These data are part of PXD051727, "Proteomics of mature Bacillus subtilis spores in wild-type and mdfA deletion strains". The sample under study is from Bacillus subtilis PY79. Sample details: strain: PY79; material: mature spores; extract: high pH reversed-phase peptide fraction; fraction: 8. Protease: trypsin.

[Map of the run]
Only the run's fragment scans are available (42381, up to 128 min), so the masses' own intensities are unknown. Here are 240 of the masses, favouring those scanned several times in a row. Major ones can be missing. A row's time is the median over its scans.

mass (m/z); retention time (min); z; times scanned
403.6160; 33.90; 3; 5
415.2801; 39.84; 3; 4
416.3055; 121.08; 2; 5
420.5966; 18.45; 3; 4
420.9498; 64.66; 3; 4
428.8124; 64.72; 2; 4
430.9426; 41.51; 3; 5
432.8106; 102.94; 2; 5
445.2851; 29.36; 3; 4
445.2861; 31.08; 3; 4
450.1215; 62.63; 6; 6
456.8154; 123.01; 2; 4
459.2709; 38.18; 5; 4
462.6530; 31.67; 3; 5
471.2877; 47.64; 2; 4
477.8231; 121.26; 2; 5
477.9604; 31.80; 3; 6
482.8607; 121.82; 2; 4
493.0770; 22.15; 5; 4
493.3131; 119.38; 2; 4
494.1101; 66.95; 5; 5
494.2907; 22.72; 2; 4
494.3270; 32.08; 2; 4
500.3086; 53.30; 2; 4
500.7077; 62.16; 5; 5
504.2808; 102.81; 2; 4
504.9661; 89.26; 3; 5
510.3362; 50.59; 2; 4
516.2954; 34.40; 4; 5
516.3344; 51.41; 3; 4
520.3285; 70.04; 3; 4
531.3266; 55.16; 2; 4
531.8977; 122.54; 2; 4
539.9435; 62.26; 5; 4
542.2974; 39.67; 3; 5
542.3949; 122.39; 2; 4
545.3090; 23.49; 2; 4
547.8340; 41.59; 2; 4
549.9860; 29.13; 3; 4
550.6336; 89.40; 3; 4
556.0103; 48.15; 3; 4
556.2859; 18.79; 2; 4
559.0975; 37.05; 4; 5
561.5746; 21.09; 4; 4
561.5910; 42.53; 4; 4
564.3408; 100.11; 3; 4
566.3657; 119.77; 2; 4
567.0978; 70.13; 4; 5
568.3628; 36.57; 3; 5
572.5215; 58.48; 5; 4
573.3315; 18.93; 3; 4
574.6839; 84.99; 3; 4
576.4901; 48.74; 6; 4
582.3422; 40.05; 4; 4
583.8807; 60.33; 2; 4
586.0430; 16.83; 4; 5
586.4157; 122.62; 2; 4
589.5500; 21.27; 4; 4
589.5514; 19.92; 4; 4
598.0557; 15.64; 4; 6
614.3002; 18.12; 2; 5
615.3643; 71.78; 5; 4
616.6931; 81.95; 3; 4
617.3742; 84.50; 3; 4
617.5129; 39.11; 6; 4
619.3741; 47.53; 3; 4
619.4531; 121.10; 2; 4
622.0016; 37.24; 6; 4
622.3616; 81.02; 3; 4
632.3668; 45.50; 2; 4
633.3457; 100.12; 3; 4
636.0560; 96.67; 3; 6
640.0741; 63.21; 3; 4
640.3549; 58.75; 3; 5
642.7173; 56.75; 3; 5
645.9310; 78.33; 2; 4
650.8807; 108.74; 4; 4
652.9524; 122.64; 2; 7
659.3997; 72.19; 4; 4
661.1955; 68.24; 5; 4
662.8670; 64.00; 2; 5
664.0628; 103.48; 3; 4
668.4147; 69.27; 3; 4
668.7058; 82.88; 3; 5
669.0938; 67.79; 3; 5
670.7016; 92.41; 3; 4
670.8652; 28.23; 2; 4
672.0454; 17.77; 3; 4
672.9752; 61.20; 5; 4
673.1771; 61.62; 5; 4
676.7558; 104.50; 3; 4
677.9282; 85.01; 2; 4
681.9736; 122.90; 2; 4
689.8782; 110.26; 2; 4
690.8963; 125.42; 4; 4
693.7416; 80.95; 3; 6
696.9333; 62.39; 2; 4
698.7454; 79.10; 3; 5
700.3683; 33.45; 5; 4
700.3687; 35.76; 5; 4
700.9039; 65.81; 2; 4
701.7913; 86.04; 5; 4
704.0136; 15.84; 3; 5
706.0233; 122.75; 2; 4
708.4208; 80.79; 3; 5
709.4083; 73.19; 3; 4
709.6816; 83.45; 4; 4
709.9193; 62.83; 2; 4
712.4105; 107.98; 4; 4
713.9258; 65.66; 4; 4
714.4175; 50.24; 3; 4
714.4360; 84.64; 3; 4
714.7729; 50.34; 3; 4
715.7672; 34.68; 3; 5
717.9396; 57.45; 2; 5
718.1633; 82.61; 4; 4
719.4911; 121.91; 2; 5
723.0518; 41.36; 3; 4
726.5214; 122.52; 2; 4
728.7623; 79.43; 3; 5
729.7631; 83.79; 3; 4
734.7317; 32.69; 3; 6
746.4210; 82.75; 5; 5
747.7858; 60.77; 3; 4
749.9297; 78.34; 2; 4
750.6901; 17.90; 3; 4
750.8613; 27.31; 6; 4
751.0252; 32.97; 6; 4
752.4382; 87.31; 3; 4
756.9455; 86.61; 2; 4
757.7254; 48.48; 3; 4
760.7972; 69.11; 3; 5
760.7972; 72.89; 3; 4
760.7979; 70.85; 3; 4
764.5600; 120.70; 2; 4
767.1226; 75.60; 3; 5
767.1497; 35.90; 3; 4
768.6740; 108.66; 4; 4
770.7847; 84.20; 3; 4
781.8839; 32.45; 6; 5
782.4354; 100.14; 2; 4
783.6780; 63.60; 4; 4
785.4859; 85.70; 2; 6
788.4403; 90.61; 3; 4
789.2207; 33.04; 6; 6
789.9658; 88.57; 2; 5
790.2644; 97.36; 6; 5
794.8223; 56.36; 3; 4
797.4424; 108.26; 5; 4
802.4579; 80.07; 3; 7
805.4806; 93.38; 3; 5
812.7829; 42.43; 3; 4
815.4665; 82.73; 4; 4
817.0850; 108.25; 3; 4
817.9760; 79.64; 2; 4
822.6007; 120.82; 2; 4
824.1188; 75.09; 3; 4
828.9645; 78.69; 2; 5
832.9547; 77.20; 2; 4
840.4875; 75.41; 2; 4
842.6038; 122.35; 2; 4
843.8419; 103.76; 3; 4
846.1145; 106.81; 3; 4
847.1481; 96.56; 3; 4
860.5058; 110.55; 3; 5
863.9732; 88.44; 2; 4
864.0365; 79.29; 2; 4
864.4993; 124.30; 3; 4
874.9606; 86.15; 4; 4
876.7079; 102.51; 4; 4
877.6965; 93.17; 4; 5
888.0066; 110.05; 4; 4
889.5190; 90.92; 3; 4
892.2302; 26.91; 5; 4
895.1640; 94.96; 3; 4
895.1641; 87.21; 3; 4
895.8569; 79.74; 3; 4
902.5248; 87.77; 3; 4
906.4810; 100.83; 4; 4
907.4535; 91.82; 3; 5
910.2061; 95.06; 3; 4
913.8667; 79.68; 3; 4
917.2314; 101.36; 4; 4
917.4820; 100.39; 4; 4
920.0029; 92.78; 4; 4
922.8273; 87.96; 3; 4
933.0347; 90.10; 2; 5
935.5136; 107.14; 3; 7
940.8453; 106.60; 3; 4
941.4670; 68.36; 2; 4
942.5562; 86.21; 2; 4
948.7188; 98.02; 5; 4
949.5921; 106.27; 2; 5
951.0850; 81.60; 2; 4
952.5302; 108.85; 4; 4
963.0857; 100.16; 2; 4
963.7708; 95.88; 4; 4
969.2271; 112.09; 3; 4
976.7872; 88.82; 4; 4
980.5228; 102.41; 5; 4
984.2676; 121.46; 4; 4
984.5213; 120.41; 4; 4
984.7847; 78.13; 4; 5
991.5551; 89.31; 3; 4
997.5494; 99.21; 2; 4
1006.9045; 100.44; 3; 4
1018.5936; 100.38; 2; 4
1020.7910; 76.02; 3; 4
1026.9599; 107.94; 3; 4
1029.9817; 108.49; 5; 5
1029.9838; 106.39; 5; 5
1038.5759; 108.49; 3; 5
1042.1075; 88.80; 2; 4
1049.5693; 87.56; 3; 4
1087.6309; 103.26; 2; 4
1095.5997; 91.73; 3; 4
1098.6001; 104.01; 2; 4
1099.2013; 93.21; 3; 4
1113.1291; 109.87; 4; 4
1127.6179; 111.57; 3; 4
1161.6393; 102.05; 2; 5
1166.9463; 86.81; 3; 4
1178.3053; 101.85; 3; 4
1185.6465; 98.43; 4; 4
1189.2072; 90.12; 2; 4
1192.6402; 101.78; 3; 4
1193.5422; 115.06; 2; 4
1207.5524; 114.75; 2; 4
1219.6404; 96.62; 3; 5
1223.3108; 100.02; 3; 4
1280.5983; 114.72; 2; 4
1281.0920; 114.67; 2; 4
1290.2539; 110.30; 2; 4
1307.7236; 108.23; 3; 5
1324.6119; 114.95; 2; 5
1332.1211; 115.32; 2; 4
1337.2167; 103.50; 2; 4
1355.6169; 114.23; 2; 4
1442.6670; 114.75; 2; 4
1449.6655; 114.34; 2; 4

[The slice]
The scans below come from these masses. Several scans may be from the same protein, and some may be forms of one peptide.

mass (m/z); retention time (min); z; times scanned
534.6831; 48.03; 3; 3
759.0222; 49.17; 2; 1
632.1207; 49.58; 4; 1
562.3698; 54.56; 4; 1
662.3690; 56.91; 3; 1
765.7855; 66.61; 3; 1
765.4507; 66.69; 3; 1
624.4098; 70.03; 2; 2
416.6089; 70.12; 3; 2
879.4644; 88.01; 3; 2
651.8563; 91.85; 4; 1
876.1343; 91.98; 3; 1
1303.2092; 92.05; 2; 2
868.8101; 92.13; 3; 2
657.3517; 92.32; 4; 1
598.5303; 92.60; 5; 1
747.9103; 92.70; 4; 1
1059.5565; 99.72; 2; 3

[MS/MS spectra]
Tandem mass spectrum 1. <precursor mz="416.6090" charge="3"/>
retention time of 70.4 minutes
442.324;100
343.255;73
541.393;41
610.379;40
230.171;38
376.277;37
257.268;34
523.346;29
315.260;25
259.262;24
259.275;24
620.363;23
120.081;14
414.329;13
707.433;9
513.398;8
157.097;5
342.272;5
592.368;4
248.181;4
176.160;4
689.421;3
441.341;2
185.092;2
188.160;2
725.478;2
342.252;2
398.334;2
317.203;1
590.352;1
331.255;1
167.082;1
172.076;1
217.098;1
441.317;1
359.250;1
Peptide call: (tmt)-IVVPSFK(tmt) (99%)
Matched peaks:
- b(2), 442.324
- b(1), 343.255
- b(3), 541.393
- y(3), 610.379
- intact tag, 230.171
- y(1), 376.277
- y(2), 523.346
- a(1), 315.260
- F immonium, 120.081
- a(2), 414.329
- y(4), 707.433
- a(3), 513.398
- internal-PS-CO, 157.097
- y(3)-H2O, 592.368
- y(4)-H2O, 689.421
- internal-PS, 185.092
- b(5), 725.478
- internal-PS-H2O, 167.082
- y(1)-NH3, 359.250

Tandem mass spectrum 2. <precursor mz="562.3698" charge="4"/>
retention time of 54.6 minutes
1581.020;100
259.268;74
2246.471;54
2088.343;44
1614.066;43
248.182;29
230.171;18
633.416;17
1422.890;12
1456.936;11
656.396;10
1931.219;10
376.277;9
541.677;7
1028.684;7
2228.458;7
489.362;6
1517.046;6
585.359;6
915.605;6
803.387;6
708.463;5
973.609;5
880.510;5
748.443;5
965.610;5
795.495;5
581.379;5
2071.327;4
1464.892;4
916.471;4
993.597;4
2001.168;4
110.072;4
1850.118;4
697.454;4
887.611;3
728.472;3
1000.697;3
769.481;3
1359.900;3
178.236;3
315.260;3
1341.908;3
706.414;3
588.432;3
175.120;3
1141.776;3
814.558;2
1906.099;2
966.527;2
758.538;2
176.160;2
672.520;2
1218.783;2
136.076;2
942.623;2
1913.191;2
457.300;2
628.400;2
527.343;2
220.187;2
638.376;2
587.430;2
Peptide call: (tmt)-K(tmt)INTIIK(tmt)N(deam)SGLK(tmt) (99%)
Matched peaks:
- precursor, 2246.471
- b(8), 1614.066
- intact tag, 230.171
- y(4), 633.416
- y(1), 376.277
- b(5), 1028.684
- y(2), 489.362
- b(4), 915.605
- y(5), 748.443
- a(4), 887.611
- a(5), 1000.697
- b(6), 1141.776
- b(3), 814.558
- a(2), 672.520
- y(7), 1218.783
- b(1), 587.430

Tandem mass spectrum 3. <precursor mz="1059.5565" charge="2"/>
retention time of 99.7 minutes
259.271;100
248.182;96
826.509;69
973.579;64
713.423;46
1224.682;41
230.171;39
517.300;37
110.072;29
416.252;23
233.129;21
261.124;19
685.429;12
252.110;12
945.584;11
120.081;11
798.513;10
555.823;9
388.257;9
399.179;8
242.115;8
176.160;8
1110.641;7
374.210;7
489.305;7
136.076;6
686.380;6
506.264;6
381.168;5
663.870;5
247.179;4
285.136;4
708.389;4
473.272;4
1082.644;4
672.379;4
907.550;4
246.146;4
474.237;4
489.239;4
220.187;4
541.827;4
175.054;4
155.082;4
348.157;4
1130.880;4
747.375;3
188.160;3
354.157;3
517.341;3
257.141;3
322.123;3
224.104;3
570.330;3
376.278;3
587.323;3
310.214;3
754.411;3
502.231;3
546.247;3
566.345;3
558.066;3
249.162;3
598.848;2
Peptide call: (tmt)-WTPVLFHNFPGSPYLN (99%)
Matched peaks:
- b(5), 826.509
- b(6), 973.579
- b(4), 713.423
- b(8), 1224.682
- intact tag, 230.171
- b(2), 517.300
- H immonium, 110.072
- b(1), 416.252
- internal-PY-CO, 233.129
- internal-PY, 261.124
- a(4), 685.429
- internal-HN, 252.110
- a(6), 945.584
- F immonium, 120.081
- a(5), 798.513
- a(1), 388.257
- internal-FHN, 399.179
- internal-PGS, 242.115
- b(7), 1110.641
- internal-PYL, 374.210
- a(2), 489.305
- Y immonium, 136.076
- b(9)^2, 686.380
- y(4), 506.264
- internal-FH, 285.136
- internal-PVLFHN, 708.389
- a(7), 1082.644
- y(2), 246.146
- y(4)-NH3, 489.239
- internal-PG, 155.082
- internal-SPY, 348.157
- y(7), 747.375
- internal-FH-CO, 257.141
- internal-PGS-H2O, 224.104
- internal-PVL, 310.214
- b(11)-H2O^2, 754.411
- internal-PGSPY, 502.231
- internal-FHNF, 546.247

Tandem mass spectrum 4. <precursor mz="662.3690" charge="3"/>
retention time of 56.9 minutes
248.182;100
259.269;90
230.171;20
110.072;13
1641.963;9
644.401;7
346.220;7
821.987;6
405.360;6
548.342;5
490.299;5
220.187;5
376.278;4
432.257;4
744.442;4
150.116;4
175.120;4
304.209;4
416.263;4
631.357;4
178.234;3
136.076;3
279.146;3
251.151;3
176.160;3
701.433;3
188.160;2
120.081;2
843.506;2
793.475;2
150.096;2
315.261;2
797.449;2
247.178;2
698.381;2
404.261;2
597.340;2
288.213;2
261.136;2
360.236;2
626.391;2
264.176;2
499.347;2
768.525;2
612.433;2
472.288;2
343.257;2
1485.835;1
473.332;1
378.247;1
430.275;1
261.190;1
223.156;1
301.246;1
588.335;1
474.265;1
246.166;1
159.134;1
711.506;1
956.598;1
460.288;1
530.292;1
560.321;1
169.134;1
Peptide call: none found

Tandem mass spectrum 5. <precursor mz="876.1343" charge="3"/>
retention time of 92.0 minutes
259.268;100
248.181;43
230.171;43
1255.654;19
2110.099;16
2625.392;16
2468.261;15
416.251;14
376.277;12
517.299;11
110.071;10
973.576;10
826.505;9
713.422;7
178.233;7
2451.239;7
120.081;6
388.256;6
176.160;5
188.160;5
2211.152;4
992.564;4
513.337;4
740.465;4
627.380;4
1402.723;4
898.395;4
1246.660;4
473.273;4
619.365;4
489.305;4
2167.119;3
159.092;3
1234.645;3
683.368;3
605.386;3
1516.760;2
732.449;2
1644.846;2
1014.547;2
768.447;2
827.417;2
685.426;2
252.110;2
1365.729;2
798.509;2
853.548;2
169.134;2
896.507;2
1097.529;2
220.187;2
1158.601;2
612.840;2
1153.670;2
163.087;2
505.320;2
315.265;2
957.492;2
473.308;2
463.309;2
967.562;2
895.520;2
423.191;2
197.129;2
Peptide call: unassigned

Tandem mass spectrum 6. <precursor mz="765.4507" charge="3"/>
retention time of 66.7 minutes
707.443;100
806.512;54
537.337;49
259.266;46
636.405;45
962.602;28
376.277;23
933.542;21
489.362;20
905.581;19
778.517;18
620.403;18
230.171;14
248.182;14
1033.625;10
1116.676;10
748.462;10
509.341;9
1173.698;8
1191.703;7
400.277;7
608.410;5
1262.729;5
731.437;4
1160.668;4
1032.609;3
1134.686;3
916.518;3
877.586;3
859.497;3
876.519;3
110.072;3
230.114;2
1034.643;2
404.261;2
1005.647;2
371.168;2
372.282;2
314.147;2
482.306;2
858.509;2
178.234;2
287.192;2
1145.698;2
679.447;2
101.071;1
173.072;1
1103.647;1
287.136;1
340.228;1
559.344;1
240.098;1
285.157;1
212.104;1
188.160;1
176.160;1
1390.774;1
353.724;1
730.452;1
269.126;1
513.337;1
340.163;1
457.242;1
Peptide call: (tmt)-GLHVAVVGATGAVGQQMLK(tmt) (99%)
Matched peaks:
- b(5), 707.443
- b(6), 806.512
- b(3), 537.337
- b(4), 636.405
- b(8), 962.602
- y(1), 376.277
- y(6), 933.542
- y(2), 489.362
- b(7), 905.581
- a(6), 778.517
- y(3), 620.403
- intact tag, 230.171
- b(10)-H2O, 1116.676
- y(4), 748.462
- a(3), 509.341
- b(11)-H2O, 1173.698
- b(11), 1191.703
- b(2), 400.277
- a(4), 608.410
- y(4)-NH3, 731.437
- y(9), 1160.668
- y(7), 1032.609
- b(10), 1134.686
- y(6)-NH3, 916.518
- a(7), 877.586
- y(5)-NH3, 859.497
- y(5), 876.519
- H immonium, 110.072
- internal-GAT, 230.114
- a(2), 372.282
- internal-GQQ, 314.147
- b(1), 287.192
- a(5), 679.447
- Q immonium, 101.071
- y(8), 1103.647
- internal-GATG, 287.136
- internal-VGQ, 285.157
- internal-GAT-H2O, 212.104
- y(4)-H2O, 730.452

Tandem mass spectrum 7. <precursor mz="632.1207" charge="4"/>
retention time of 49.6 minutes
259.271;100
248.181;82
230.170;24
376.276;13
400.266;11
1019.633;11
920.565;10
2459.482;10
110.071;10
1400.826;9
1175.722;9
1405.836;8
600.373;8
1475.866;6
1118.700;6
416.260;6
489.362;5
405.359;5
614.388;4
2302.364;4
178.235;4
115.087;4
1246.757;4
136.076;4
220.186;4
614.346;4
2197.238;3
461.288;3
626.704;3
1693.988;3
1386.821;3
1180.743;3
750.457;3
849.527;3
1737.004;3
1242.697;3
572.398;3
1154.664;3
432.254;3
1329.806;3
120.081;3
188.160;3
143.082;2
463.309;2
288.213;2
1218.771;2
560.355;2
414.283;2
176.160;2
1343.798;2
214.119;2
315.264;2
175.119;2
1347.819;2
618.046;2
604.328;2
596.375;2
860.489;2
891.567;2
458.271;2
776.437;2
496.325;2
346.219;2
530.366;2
Peptide call: (tmt)-GRGLHVAVVGATGAVGQQM(ox)LK(tmt) picked at isotope +2 (95%)
Matched peaks:
- intact tag, 230.170
- y(1), 376.276
- b(8), 1019.633
- b(7), 920.565
- H immonium, 110.071
- b(10), 1175.722
- b(14), 1475.866
- b(9), 1118.700
- b(11)^3, 416.260
- y(2), 489.362
- b(11), 1246.757
- b(13)-H2O, 1386.821
- b(5), 750.457
- b(6), 849.527
- y(3)-CH4SO, 572.398
- b(12)-H2O, 1329.806
- a(11), 1218.771
- b(12), 1347.819
- b(4)-NH3, 596.375

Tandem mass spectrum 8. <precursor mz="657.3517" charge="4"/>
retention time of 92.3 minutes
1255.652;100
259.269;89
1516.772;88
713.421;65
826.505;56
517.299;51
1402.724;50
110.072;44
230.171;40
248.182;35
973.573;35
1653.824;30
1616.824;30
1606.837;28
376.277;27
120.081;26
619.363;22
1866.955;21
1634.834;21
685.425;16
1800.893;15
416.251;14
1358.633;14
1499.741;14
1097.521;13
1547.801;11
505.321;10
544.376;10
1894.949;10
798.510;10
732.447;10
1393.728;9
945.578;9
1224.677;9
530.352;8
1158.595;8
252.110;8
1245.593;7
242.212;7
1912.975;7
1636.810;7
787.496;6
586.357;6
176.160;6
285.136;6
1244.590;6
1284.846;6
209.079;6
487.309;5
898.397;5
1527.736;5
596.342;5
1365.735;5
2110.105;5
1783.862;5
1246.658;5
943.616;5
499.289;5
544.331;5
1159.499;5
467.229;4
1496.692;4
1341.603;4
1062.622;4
Peptide call: no confident match

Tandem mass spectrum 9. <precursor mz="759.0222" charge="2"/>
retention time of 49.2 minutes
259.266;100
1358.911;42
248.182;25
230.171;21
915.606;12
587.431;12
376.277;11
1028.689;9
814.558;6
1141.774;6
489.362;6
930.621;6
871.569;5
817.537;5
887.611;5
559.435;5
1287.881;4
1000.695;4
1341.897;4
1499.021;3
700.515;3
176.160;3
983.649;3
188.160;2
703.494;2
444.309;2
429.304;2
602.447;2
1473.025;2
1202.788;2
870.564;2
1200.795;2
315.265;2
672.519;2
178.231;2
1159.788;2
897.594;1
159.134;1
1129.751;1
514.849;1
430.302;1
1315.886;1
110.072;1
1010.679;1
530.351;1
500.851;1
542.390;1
Compared with scan 2, this peptide measures about 729.42 Da lighter. Shared peaks include scan 2's b(1), b(3), b(4), b(5), b(6), y(1) and y(2).
Peptide call: (tmt)-K(tmt)INTIIK(tmt) (80%); or (tmt)-K(tmt)LNTIIK(tmt) (15%)
These differ only by I and L, which have the same mass.
Matched peaks (first sequence):
- intact tag, 230.171
- b(4), 915.606
- b(1), 587.431
- y(1), 376.277
- b(5), 1028.689
- b(3), 814.558
- b(6), 1141.774
- y(2), 489.362
- y(6), 930.621
- y(5), 817.537
- a(4), 887.611
- a(1), 559.435
- a(5), 1000.695
- b(2), 700.515
- y(4), 703.494
- y(3), 602.447
- a(2), 672.519
- b(4)-H2O, 897.594
- b(5)^2, 514.849
- b(5)-H2O, 1010.679

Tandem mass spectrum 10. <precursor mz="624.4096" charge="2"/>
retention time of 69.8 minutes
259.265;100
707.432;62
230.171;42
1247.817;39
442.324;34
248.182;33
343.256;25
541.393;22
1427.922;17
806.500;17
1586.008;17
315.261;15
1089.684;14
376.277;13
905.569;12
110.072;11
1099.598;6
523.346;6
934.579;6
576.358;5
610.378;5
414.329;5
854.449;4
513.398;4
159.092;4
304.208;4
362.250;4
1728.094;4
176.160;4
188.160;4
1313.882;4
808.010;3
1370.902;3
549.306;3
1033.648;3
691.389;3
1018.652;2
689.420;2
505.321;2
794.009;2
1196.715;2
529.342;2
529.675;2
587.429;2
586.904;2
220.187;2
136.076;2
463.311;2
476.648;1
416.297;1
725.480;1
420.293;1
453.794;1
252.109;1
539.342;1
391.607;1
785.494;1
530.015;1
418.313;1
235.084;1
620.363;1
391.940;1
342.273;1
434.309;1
The same neutral mass as scan 1, at another charge. Recurring here: scan 1's b(1), b(2), b(3), b(5), y(1), y(2), y(3) and y(4).
Peptide call: (tmt)-IVVPSFK(tmt) (99%)
Matched peaks:
- y(4), 707.432
- intact tag, 230.171
- precursor, 1247.817
- b(2), 442.324
- b(1), 343.256
- b(3), 541.393
- y(5), 806.500
- a(1), 315.261
- y(1), 376.277
- y(6), 905.569
- y(2), 523.346
- y(3), 610.378
- a(2), 414.329
- a(3), 513.398
- y(4)-H2O, 689.420
- b(5), 725.480

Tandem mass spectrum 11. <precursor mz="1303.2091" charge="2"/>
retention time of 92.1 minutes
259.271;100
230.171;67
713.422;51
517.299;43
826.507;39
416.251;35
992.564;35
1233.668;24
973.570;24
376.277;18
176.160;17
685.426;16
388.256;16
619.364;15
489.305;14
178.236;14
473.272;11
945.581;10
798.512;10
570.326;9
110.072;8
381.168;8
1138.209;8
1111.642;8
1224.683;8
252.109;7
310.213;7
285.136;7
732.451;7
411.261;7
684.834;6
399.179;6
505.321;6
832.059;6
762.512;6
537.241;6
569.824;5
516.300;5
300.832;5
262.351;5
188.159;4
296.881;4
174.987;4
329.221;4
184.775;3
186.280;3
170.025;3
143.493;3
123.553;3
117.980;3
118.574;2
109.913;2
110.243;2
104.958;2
Peptide call: (tmt)-WTPVLFHNFPGSPYLNEK(tmt) picked at isotope +1 (99%)
Matched peaks:
- intact tag, 230.171
- b(4), 713.422
- b(2), 517.299
- b(5), 826.507
- b(1), 416.251
- y(6), 992.564
- y(9), 1233.668
- b(6), 973.570
- y(1), 376.277
- a(4), 685.426
- a(1), 388.256
- y(3), 619.364
- a(2), 489.305
- a(6), 945.581
- a(5), 798.512
- H immonium, 110.072
- b(8), 1224.683
- internal-HN, 252.109
- internal-PVL, 310.213
- internal-FH, 285.136
- y(4), 732.451
- internal-TPVL, 411.261
- internal-FHN, 399.179
- y(2), 505.321

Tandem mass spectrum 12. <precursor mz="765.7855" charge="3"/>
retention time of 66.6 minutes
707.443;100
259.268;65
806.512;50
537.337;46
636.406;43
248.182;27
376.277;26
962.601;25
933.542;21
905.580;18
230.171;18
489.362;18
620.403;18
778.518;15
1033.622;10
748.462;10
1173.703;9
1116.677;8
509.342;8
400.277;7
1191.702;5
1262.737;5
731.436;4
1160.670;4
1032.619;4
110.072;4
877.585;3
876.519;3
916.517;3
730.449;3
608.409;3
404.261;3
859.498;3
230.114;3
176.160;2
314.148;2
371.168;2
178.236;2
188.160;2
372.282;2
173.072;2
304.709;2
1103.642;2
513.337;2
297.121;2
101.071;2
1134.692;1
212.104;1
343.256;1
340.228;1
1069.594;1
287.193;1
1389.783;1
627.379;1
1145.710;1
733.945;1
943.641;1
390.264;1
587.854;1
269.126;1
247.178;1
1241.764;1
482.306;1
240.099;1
Peptide call: (tmt)-GLHVAVVGATGAVGQQMLK(tmt) picked at isotope +1 (99%)
Matched peaks:
- b(5), 707.443
- b(6), 806.512
- b(3), 537.337
- b(4), 636.406
- y(1), 376.277
- b(8), 962.601
- y(6), 933.542
- b(7), 905.580
- intact tag, 230.171
- y(2), 489.362
- y(3), 620.403
- a(6), 778.518
- y(7) 13C, 1033.622
- y(4), 748.462
- b(11)-H2O, 1173.703
- b(10)-H2O, 1116.677
- a(3), 509.342
- b(2), 400.277
- b(11), 1191.702
- b(12), 1262.737
- y(4)-NH3, 731.436
- y(9), 1160.670
- y(7), 1032.619
- H immonium, 110.072
- a(7), 877.585
- y(5), 876.519
- y(6)-NH3, 916.517
- y(4)-H2O, 730.449
- a(4), 608.409
- y(5)-NH3, 859.498
- internal-GAT, 230.114
- internal-GQQ, 314.148
- a(2), 372.282
- y(8), 1103.642
- Q immonium, 101.071
- b(10), 1134.692
- internal-GAT-H2O, 212.104
- b(1), 287.193
- y(12), 1389.783

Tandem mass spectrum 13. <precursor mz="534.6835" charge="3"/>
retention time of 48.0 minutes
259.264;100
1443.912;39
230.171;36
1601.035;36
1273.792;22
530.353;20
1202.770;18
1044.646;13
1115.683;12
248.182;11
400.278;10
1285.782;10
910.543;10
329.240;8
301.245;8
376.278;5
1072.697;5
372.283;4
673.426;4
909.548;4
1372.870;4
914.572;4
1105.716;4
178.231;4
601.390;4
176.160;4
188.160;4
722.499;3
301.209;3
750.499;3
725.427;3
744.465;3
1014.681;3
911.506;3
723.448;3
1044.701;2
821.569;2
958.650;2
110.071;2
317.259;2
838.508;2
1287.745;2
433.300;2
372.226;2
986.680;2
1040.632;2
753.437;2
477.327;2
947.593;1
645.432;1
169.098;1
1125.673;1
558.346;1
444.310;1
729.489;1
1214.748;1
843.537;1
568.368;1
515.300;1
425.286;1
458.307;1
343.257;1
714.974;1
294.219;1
Peptide call: (tmt)-ERTVK(tmt)PGK(tmt) (85%)
Matched peaks:
- intact tag, 230.171
- y(3), 530.353
- y(1), 376.278
- b(5), 1072.697
- a(5), 1044.701
- y(2), 433.300
- y(5), 986.680
- y(4)^2, 444.310

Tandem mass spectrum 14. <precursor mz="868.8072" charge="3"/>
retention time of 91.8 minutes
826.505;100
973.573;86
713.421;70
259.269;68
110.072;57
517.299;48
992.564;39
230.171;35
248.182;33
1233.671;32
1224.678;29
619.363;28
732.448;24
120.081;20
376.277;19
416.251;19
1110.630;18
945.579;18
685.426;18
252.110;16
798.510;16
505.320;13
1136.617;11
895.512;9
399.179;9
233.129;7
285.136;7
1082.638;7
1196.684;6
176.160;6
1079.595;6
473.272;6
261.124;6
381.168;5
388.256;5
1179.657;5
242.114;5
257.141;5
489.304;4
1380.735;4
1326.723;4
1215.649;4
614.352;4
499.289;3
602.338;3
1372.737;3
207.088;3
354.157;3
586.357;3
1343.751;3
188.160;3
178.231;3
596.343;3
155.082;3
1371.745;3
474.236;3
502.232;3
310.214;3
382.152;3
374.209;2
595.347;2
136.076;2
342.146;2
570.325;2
Compared with scan 3, this peptide measures about 486.30 Da heavier. The peaks in common include that scan's b(1), b(2), b(4), b(5), b(6), b(7) and b(8). Shifted by that mass: scan 3's y(2) to 732.448 (y(4) here), y(4) to 992.564 (y(6) here), y(7) to 1233.671 (y(9) here).
Peptide call: (tmt)-WTPVLFHNFPGSPYLNEK(tmt) (99%)
Matched peaks:
- b(5), 826.505
- b(6), 973.573
- b(4), 713.421
- H immonium, 110.072
- b(2), 517.299
- y(6), 992.564
- intact tag, 230.171
- y(9), 1233.671
- b(8), 1224.678
- y(3), 619.363
- y(4), 732.448
- F immonium, 120.081
- y(1), 376.277
- b(1), 416.251
- b(7), 1110.630
- a(6), 945.579
- a(4), 685.426
- internal-HN, 252.110
- a(5), 798.510
- y(2), 505.320
- y(8), 1136.617
- y(5), 895.512
- internal-FHN, 399.179
- internal-PY-CO, 233.129
- internal-FH, 285.136
- a(7), 1082.638
- a(8), 1196.684
- y(7), 1079.595
- internal-PY, 261.124
- a(1), 388.256
- internal-PGS, 242.114
- internal-FH-CO, 257.141
- a(2), 489.304
- y(10), 1380.735
- b(3), 614.352
- b(2)-H2O, 499.289
- y(3)-NH3, 602.338
- b(9) 13C, 1372.737
- a(3), 586.357
- a(9), 1343.751
- b(3)-H2O, 596.343
- internal-PG, 155.082
- b(9), 1371.745
- internal-PGSPY, 502.232
- internal-PVL, 310.214
- internal-PYL, 374.209
- Y immonium, 136.076

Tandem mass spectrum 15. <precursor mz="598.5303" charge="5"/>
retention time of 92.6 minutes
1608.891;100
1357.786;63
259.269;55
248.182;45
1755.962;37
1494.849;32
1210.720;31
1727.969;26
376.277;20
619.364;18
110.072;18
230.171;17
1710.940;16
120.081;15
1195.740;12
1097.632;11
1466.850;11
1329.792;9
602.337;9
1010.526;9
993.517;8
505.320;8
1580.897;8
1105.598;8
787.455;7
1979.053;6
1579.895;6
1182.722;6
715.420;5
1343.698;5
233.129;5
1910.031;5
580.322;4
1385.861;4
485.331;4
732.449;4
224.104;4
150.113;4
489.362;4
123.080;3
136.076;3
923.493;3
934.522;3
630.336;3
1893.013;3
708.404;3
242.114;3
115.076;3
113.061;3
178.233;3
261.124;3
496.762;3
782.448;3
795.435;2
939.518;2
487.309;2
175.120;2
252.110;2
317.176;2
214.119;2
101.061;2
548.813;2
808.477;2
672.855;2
Against scan 14, the neutral mass is about 384.22 Da heavier. Recurring here: scan 14's y(1), y(2), y(3) and y(4). Moved by the same mass: that scan's b(4) to 1097.632 (b(7) here), b(5) to 1210.720 (b(8) here), b(6) to 1357.786 (b(9) here), b(7) to 1494.849 (b(10) here), b(8) to 1608.891 (b(11) here).
Peptide call: (tmt)-LDRWTPVLFHNFPGSPYLNEK(tmt) (99%)
Matched peaks:
- b(11), 1608.891
- b(9), 1357.786
- b(12), 1755.962
- b(10), 1494.849
- b(8), 1210.720
- a(12), 1727.969
- y(1), 376.277
- y(3), 619.364
- H immonium, 110.072
- intact tag, 230.171
- F immonium, 120.081
- b(7), 1097.632
- a(10), 1466.850
- a(9), 1329.792
- y(3)-NH3, 602.337
- y(2), 505.320
- a(11), 1580.897
- b(15)-H2O, 1979.053
- a(8), 1182.722
- y(4)-NH3, 715.420
- internal-PY-CO, 233.129
- b(14), 1910.031
- y(4), 732.449
- internal-PGS-H2O, 224.104
- Y immonium, 136.076
- b(14)-NH3, 1893.013
- internal-PGS, 242.114
- internal-PY, 261.124
- b(4)-H2O, 782.448
- y(2)-H2O, 487.309
- internal-HN, 252.110

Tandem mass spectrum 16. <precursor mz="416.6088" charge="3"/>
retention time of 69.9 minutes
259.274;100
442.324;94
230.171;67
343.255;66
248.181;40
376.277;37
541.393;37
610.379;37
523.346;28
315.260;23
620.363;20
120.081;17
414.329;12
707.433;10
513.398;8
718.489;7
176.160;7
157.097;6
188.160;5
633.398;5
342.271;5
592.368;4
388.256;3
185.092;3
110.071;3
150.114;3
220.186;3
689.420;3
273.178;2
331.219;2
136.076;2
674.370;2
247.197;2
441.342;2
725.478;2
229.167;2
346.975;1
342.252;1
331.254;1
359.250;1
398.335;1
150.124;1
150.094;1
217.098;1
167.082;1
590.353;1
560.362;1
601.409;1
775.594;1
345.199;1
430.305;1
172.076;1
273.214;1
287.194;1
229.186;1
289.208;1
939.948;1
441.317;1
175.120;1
The same neutral mass as scan 10, in a different charge state and at about the same time. Shared peaks include that scan's b(1), b(2), b(3), b(5), y(1), y(2), y(3) and y(4).
Peptide call: (tmt)-IVVPSFK(tmt) (99%)
Matched peaks:
- b(2), 442.324
- intact tag, 230.171
- b(1), 343.255
- y(1), 376.277
- b(3), 541.393
- y(3), 610.379
- y(2), 523.346
- a(1), 315.260
- F immonium, 120.081
- a(2), 414.329
- y(4), 707.433
- a(3), 513.398
- internal-PS-CO, 157.097
- y(3)-H2O, 592.368
- internal-PS, 185.092
- y(4)-H2O, 689.420
- b(5), 725.478
- y(1)-NH3, 359.250
- internal-PS-H2O, 167.082

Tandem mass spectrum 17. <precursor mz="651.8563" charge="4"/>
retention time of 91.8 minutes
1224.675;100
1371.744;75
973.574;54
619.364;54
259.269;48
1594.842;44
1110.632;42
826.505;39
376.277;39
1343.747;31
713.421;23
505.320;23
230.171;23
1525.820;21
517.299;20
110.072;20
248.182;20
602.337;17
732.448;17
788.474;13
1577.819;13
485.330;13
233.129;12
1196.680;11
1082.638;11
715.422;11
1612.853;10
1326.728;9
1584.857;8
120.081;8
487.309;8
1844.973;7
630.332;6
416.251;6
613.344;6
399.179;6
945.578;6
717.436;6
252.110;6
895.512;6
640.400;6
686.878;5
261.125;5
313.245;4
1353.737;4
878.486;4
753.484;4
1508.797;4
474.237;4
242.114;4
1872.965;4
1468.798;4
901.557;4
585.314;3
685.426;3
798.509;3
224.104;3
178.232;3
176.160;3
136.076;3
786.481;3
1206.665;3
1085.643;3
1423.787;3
The same neutral mass as scan 14, in a different charge state and at about the same time. The peaks in common include that scan's b(7), b(8), b(9), y(1), y(2), y(3), y(4) and y(5).
Peptide call: (tmt)-WTPVLFHNFPGSPYLNEK(tmt) (99%)
Matched peaks:
- b(8), 1224.675
- b(9), 1371.744
- b(6), 973.574
- y(3), 619.364
- b(12)-H2O, 1594.842
- b(7), 1110.632
- b(5), 826.505
- y(1), 376.277
- a(9), 1343.747
- b(4), 713.421
- y(2), 505.320
- intact tag, 230.171
- b(11), 1525.820
- b(2), 517.299
- H immonium, 110.072
- y(3)-NH3, 602.337
- y(4), 732.448
- internal-PY-CO, 233.129
- a(8), 1196.680
- a(7), 1082.638
- y(4)-NH3, 715.422
- b(12), 1612.853
- a(12), 1584.857
- F immonium, 120.081
- y(2)-H2O, 487.309
- a(14), 1844.973
- b(1), 416.251
- internal-FHN, 399.179
- a(6), 945.578
- internal-HN, 252.110
- y(5), 895.512
- internal-PY, 261.125
- b(9)-H2O, 1353.737
- y(5)-NH3, 878.486
- b(11)-NH3, 1508.797
- internal-PGS, 242.114
- b(14), 1872.965
- b(10), 1468.798
- a(4), 685.426
- a(5), 798.509
- internal-PGS-H2O, 224.104
- Y immonium, 136.076
- b(8)-H2O, 1206.665

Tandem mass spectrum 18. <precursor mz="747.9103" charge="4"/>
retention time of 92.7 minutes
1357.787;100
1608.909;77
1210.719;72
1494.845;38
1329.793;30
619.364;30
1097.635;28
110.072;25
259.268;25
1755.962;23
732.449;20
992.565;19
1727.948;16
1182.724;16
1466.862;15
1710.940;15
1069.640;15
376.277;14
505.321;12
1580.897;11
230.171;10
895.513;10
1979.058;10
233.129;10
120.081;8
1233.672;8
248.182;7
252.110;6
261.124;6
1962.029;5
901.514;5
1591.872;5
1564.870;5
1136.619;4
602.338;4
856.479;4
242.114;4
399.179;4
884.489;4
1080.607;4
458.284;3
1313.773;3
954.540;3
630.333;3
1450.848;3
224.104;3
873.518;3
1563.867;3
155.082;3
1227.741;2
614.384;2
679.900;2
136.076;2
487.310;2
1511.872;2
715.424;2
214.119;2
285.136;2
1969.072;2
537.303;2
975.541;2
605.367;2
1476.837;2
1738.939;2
The same neutral mass as scan 15, in a different charge state and at about the same time. Shared peaks include that scan's b(8), b(9), b(10), b(12), y(1), y(2), y(3) and y(4).
Peptide call: (tmt)-LDRWTPVLFHNFPGSPYLNEK(tmt) (99%)
Matched peaks:
- b(9), 1357.787
- b(8), 1210.719
- b(10), 1494.845
- a(9), 1329.793
- y(3), 619.364
- b(7), 1097.635
- H immonium, 110.072
- b(12), 1755.962
- y(4), 732.449
- y(6), 992.565
- a(8), 1182.724
- a(10), 1466.862
- a(7), 1069.640
- y(1), 376.277
- y(2), 505.321
- intact tag, 230.171
- y(5), 895.513
- b(15)-H2O, 1979.058
- internal-PY-CO, 233.129
- F immonium, 120.081
- y(9), 1233.672
- internal-HN, 252.110
- internal-PY, 261.124
- b(5), 901.514
- b(11)-NH3, 1591.872
- y(8), 1136.619
- y(3)-NH3, 602.338
- internal-PGS, 242.114
- internal-FHN, 399.179
- b(5)-NH3, 884.489
- b(7)-NH3, 1080.607
- b(2), 458.284
- internal-PGS-H2O, 224.104
- a(5), 873.518
- internal-PG, 155.082
- b(3), 614.384
- Y immonium, 136.076
- y(2)-H2O, 487.310
- y(4)-NH3, 715.424
- internal-FH, 285.136
- y(6)-NH3, 975.541
- b(10)-H2O, 1476.837
- b(12)-NH3, 1738.939

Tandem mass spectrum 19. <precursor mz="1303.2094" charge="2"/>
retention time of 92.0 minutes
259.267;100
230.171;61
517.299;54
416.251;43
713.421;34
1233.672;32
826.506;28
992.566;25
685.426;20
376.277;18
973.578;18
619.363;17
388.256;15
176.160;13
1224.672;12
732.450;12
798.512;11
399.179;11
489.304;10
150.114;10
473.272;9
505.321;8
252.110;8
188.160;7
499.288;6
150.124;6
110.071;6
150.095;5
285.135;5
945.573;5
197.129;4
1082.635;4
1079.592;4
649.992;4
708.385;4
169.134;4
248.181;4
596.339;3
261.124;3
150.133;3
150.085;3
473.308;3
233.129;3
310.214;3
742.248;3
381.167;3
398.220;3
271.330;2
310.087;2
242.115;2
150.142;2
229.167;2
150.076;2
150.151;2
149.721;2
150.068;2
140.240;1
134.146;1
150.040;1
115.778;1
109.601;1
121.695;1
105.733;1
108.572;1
Peptide call: (tmt)-WTPVLFHNFPGSPYLNEK(tmt) picked at isotope +1 (99%)
Matched peaks:
- intact tag, 230.171
- b(2), 517.299
- b(1), 416.251
- b(4), 713.421
- y(9), 1233.672
- b(5), 826.506
- y(6), 992.566
- a(4), 685.426
- y(1), 376.277
- b(6), 973.578
- y(3), 619.363
- a(1), 388.256
- b(8), 1224.672
- y(4), 732.450
- a(5), 798.512
- internal-FHN, 399.179
- a(2), 489.304
- y(2), 505.321
- internal-HN, 252.110
- b(2)-H2O, 499.288
- H immonium, 110.071
- internal-FH, 285.135
- a(6), 945.573
- internal-PV, 197.129
- y(7), 1079.592
- internal-PVLFHN, 708.385
- internal-PV-CO, 169.134
- b(3)-H2O, 596.339
- internal-PY, 261.124
- internal-PY-CO, 233.129
- internal-PVL, 310.214
- internal-LFH, 398.220
- internal-PGS, 242.115

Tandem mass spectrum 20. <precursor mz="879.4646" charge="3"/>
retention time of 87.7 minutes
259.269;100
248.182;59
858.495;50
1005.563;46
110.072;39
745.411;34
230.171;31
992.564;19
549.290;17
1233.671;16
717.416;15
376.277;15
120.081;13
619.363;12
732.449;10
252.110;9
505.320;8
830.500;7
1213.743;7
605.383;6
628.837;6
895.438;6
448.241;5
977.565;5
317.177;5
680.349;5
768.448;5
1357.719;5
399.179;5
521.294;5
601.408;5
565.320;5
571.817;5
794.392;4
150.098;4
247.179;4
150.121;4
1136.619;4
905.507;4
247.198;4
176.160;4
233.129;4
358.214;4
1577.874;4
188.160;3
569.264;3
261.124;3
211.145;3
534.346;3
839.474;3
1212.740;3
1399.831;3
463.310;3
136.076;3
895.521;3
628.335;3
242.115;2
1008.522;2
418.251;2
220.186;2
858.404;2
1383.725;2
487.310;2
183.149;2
Compared with scan 14, this peptide measures about 31.97 Da heavier. Shared peaks include scan 14's y(1), y(2), y(3), y(4), y(6), y(8) and y(9). Moved by the same mass: that scan's b(4) to 745.411, b(5) to 858.495, b(6) to 1005.563.
Peptide call: (tmt)-W(diox)TPVLFHNFPGSPYLNEK(tmt) (90%)
Matched peaks:
- b(5), 858.495
- b(6), 1005.563
- H immonium, 110.072
- b(4), 745.411
- intact tag, 230.171
- y(6), 992.564
- b(2), 549.290
- y(9), 1233.671
- a(4), 717.416
- y(1), 376.277
- F immonium, 120.081
- y(3), 619.363
- y(4), 732.449
- internal-HN, 252.110
- y(2), 505.320
- a(5), 830.500
- b(8)^2, 628.837
- b(1), 448.241
- a(6), 977.565
- internal-FHN, 399.179
- a(2), 521.294
- b(7)^2, 571.817
- y(8), 1136.619
- internal-PY-CO, 233.129
- y(4)-NH3^2, 358.214
- internal-PY, 261.124
- Y immonium, 136.076
- b(3)-H2O, 628.335
- internal-PGS, 242.115
- y(2)-H2O, 487.310

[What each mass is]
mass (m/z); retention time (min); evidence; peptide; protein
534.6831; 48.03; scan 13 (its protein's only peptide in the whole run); (tmt)-ERTVK(tmt)PGK(tmt); yxjN (rests on one peptide)
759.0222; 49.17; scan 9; (tmt)-K(tmt)INTIIK(tmt) (I or L uncertain); yitK (or a close relative)
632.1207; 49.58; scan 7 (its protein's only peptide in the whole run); (tmt)-GRGLHVAVVGATGAVGQQM(ox)LK(tmt) picked at isotope +2; asd (rests on one peptide)
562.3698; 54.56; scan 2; (tmt)-K(tmt)INTIIK(tmt)N(deam)SGLK(tmt); yitK
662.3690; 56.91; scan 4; not assigned; -
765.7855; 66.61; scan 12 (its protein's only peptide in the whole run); (tmt)-GLHVAVVGATGAVGQQMLK(tmt) picked at isotope +1; asd (rests on one peptide)
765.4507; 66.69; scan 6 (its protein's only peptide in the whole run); (tmt)-GLHVAVVGATGAVGQQMLK(tmt); asd (rests on one peptide)
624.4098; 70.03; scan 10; (tmt)-IVVPSFK(tmt); cotR
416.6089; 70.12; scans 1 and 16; (tmt)-IVVPSFK(tmt); cotR
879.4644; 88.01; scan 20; (tmt)-W(diox)TPVLFHNFPGSPYLNEK(tmt); cotR
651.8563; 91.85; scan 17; (tmt)-WTPVLFHNFPGSPYLNEK(tmt); cotR
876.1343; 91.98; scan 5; not assigned; -
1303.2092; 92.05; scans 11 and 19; (tmt)-WTPVLFHNFPGSPYLNEK(tmt) picked at isotope +1; cotR
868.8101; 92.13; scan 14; (tmt)-WTPVLFHNFPGSPYLNEK(tmt); cotR
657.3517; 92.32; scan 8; not assigned; -
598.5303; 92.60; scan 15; (tmt)-LDRWTPVLFHNFPGSPYLNEK(tmt); cotR
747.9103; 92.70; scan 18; (tmt)-LDRWTPVLFHNFPGSPYLNEK(tmt); cotR
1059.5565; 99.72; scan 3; (tmt)-WTPVLFHNFPGSPYLN; cotR

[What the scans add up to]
- Scans 1, 3, 10, 11, 14, 15, 16, 17, 18, 19 and 20: 4 peptides of Putative sporulation hydrolase CotR (cotR, O06996). These scans cover residues 114-120 and 126-146 of its 320 residues.
- Scans 2 and 9: 2 peptides of Nucleotide-binding protein BSU11020 (yitK, O06746). These scans cover residues 110-121 of its 163 residues. 1 of the peptides could also come from a close relative.
- Scans 6, 7 and 12: 2 peptides of Aspartate-semialdehyde dehydrogenase (asd, Q04797). These scans cover residues 2-22 of its 346 residues.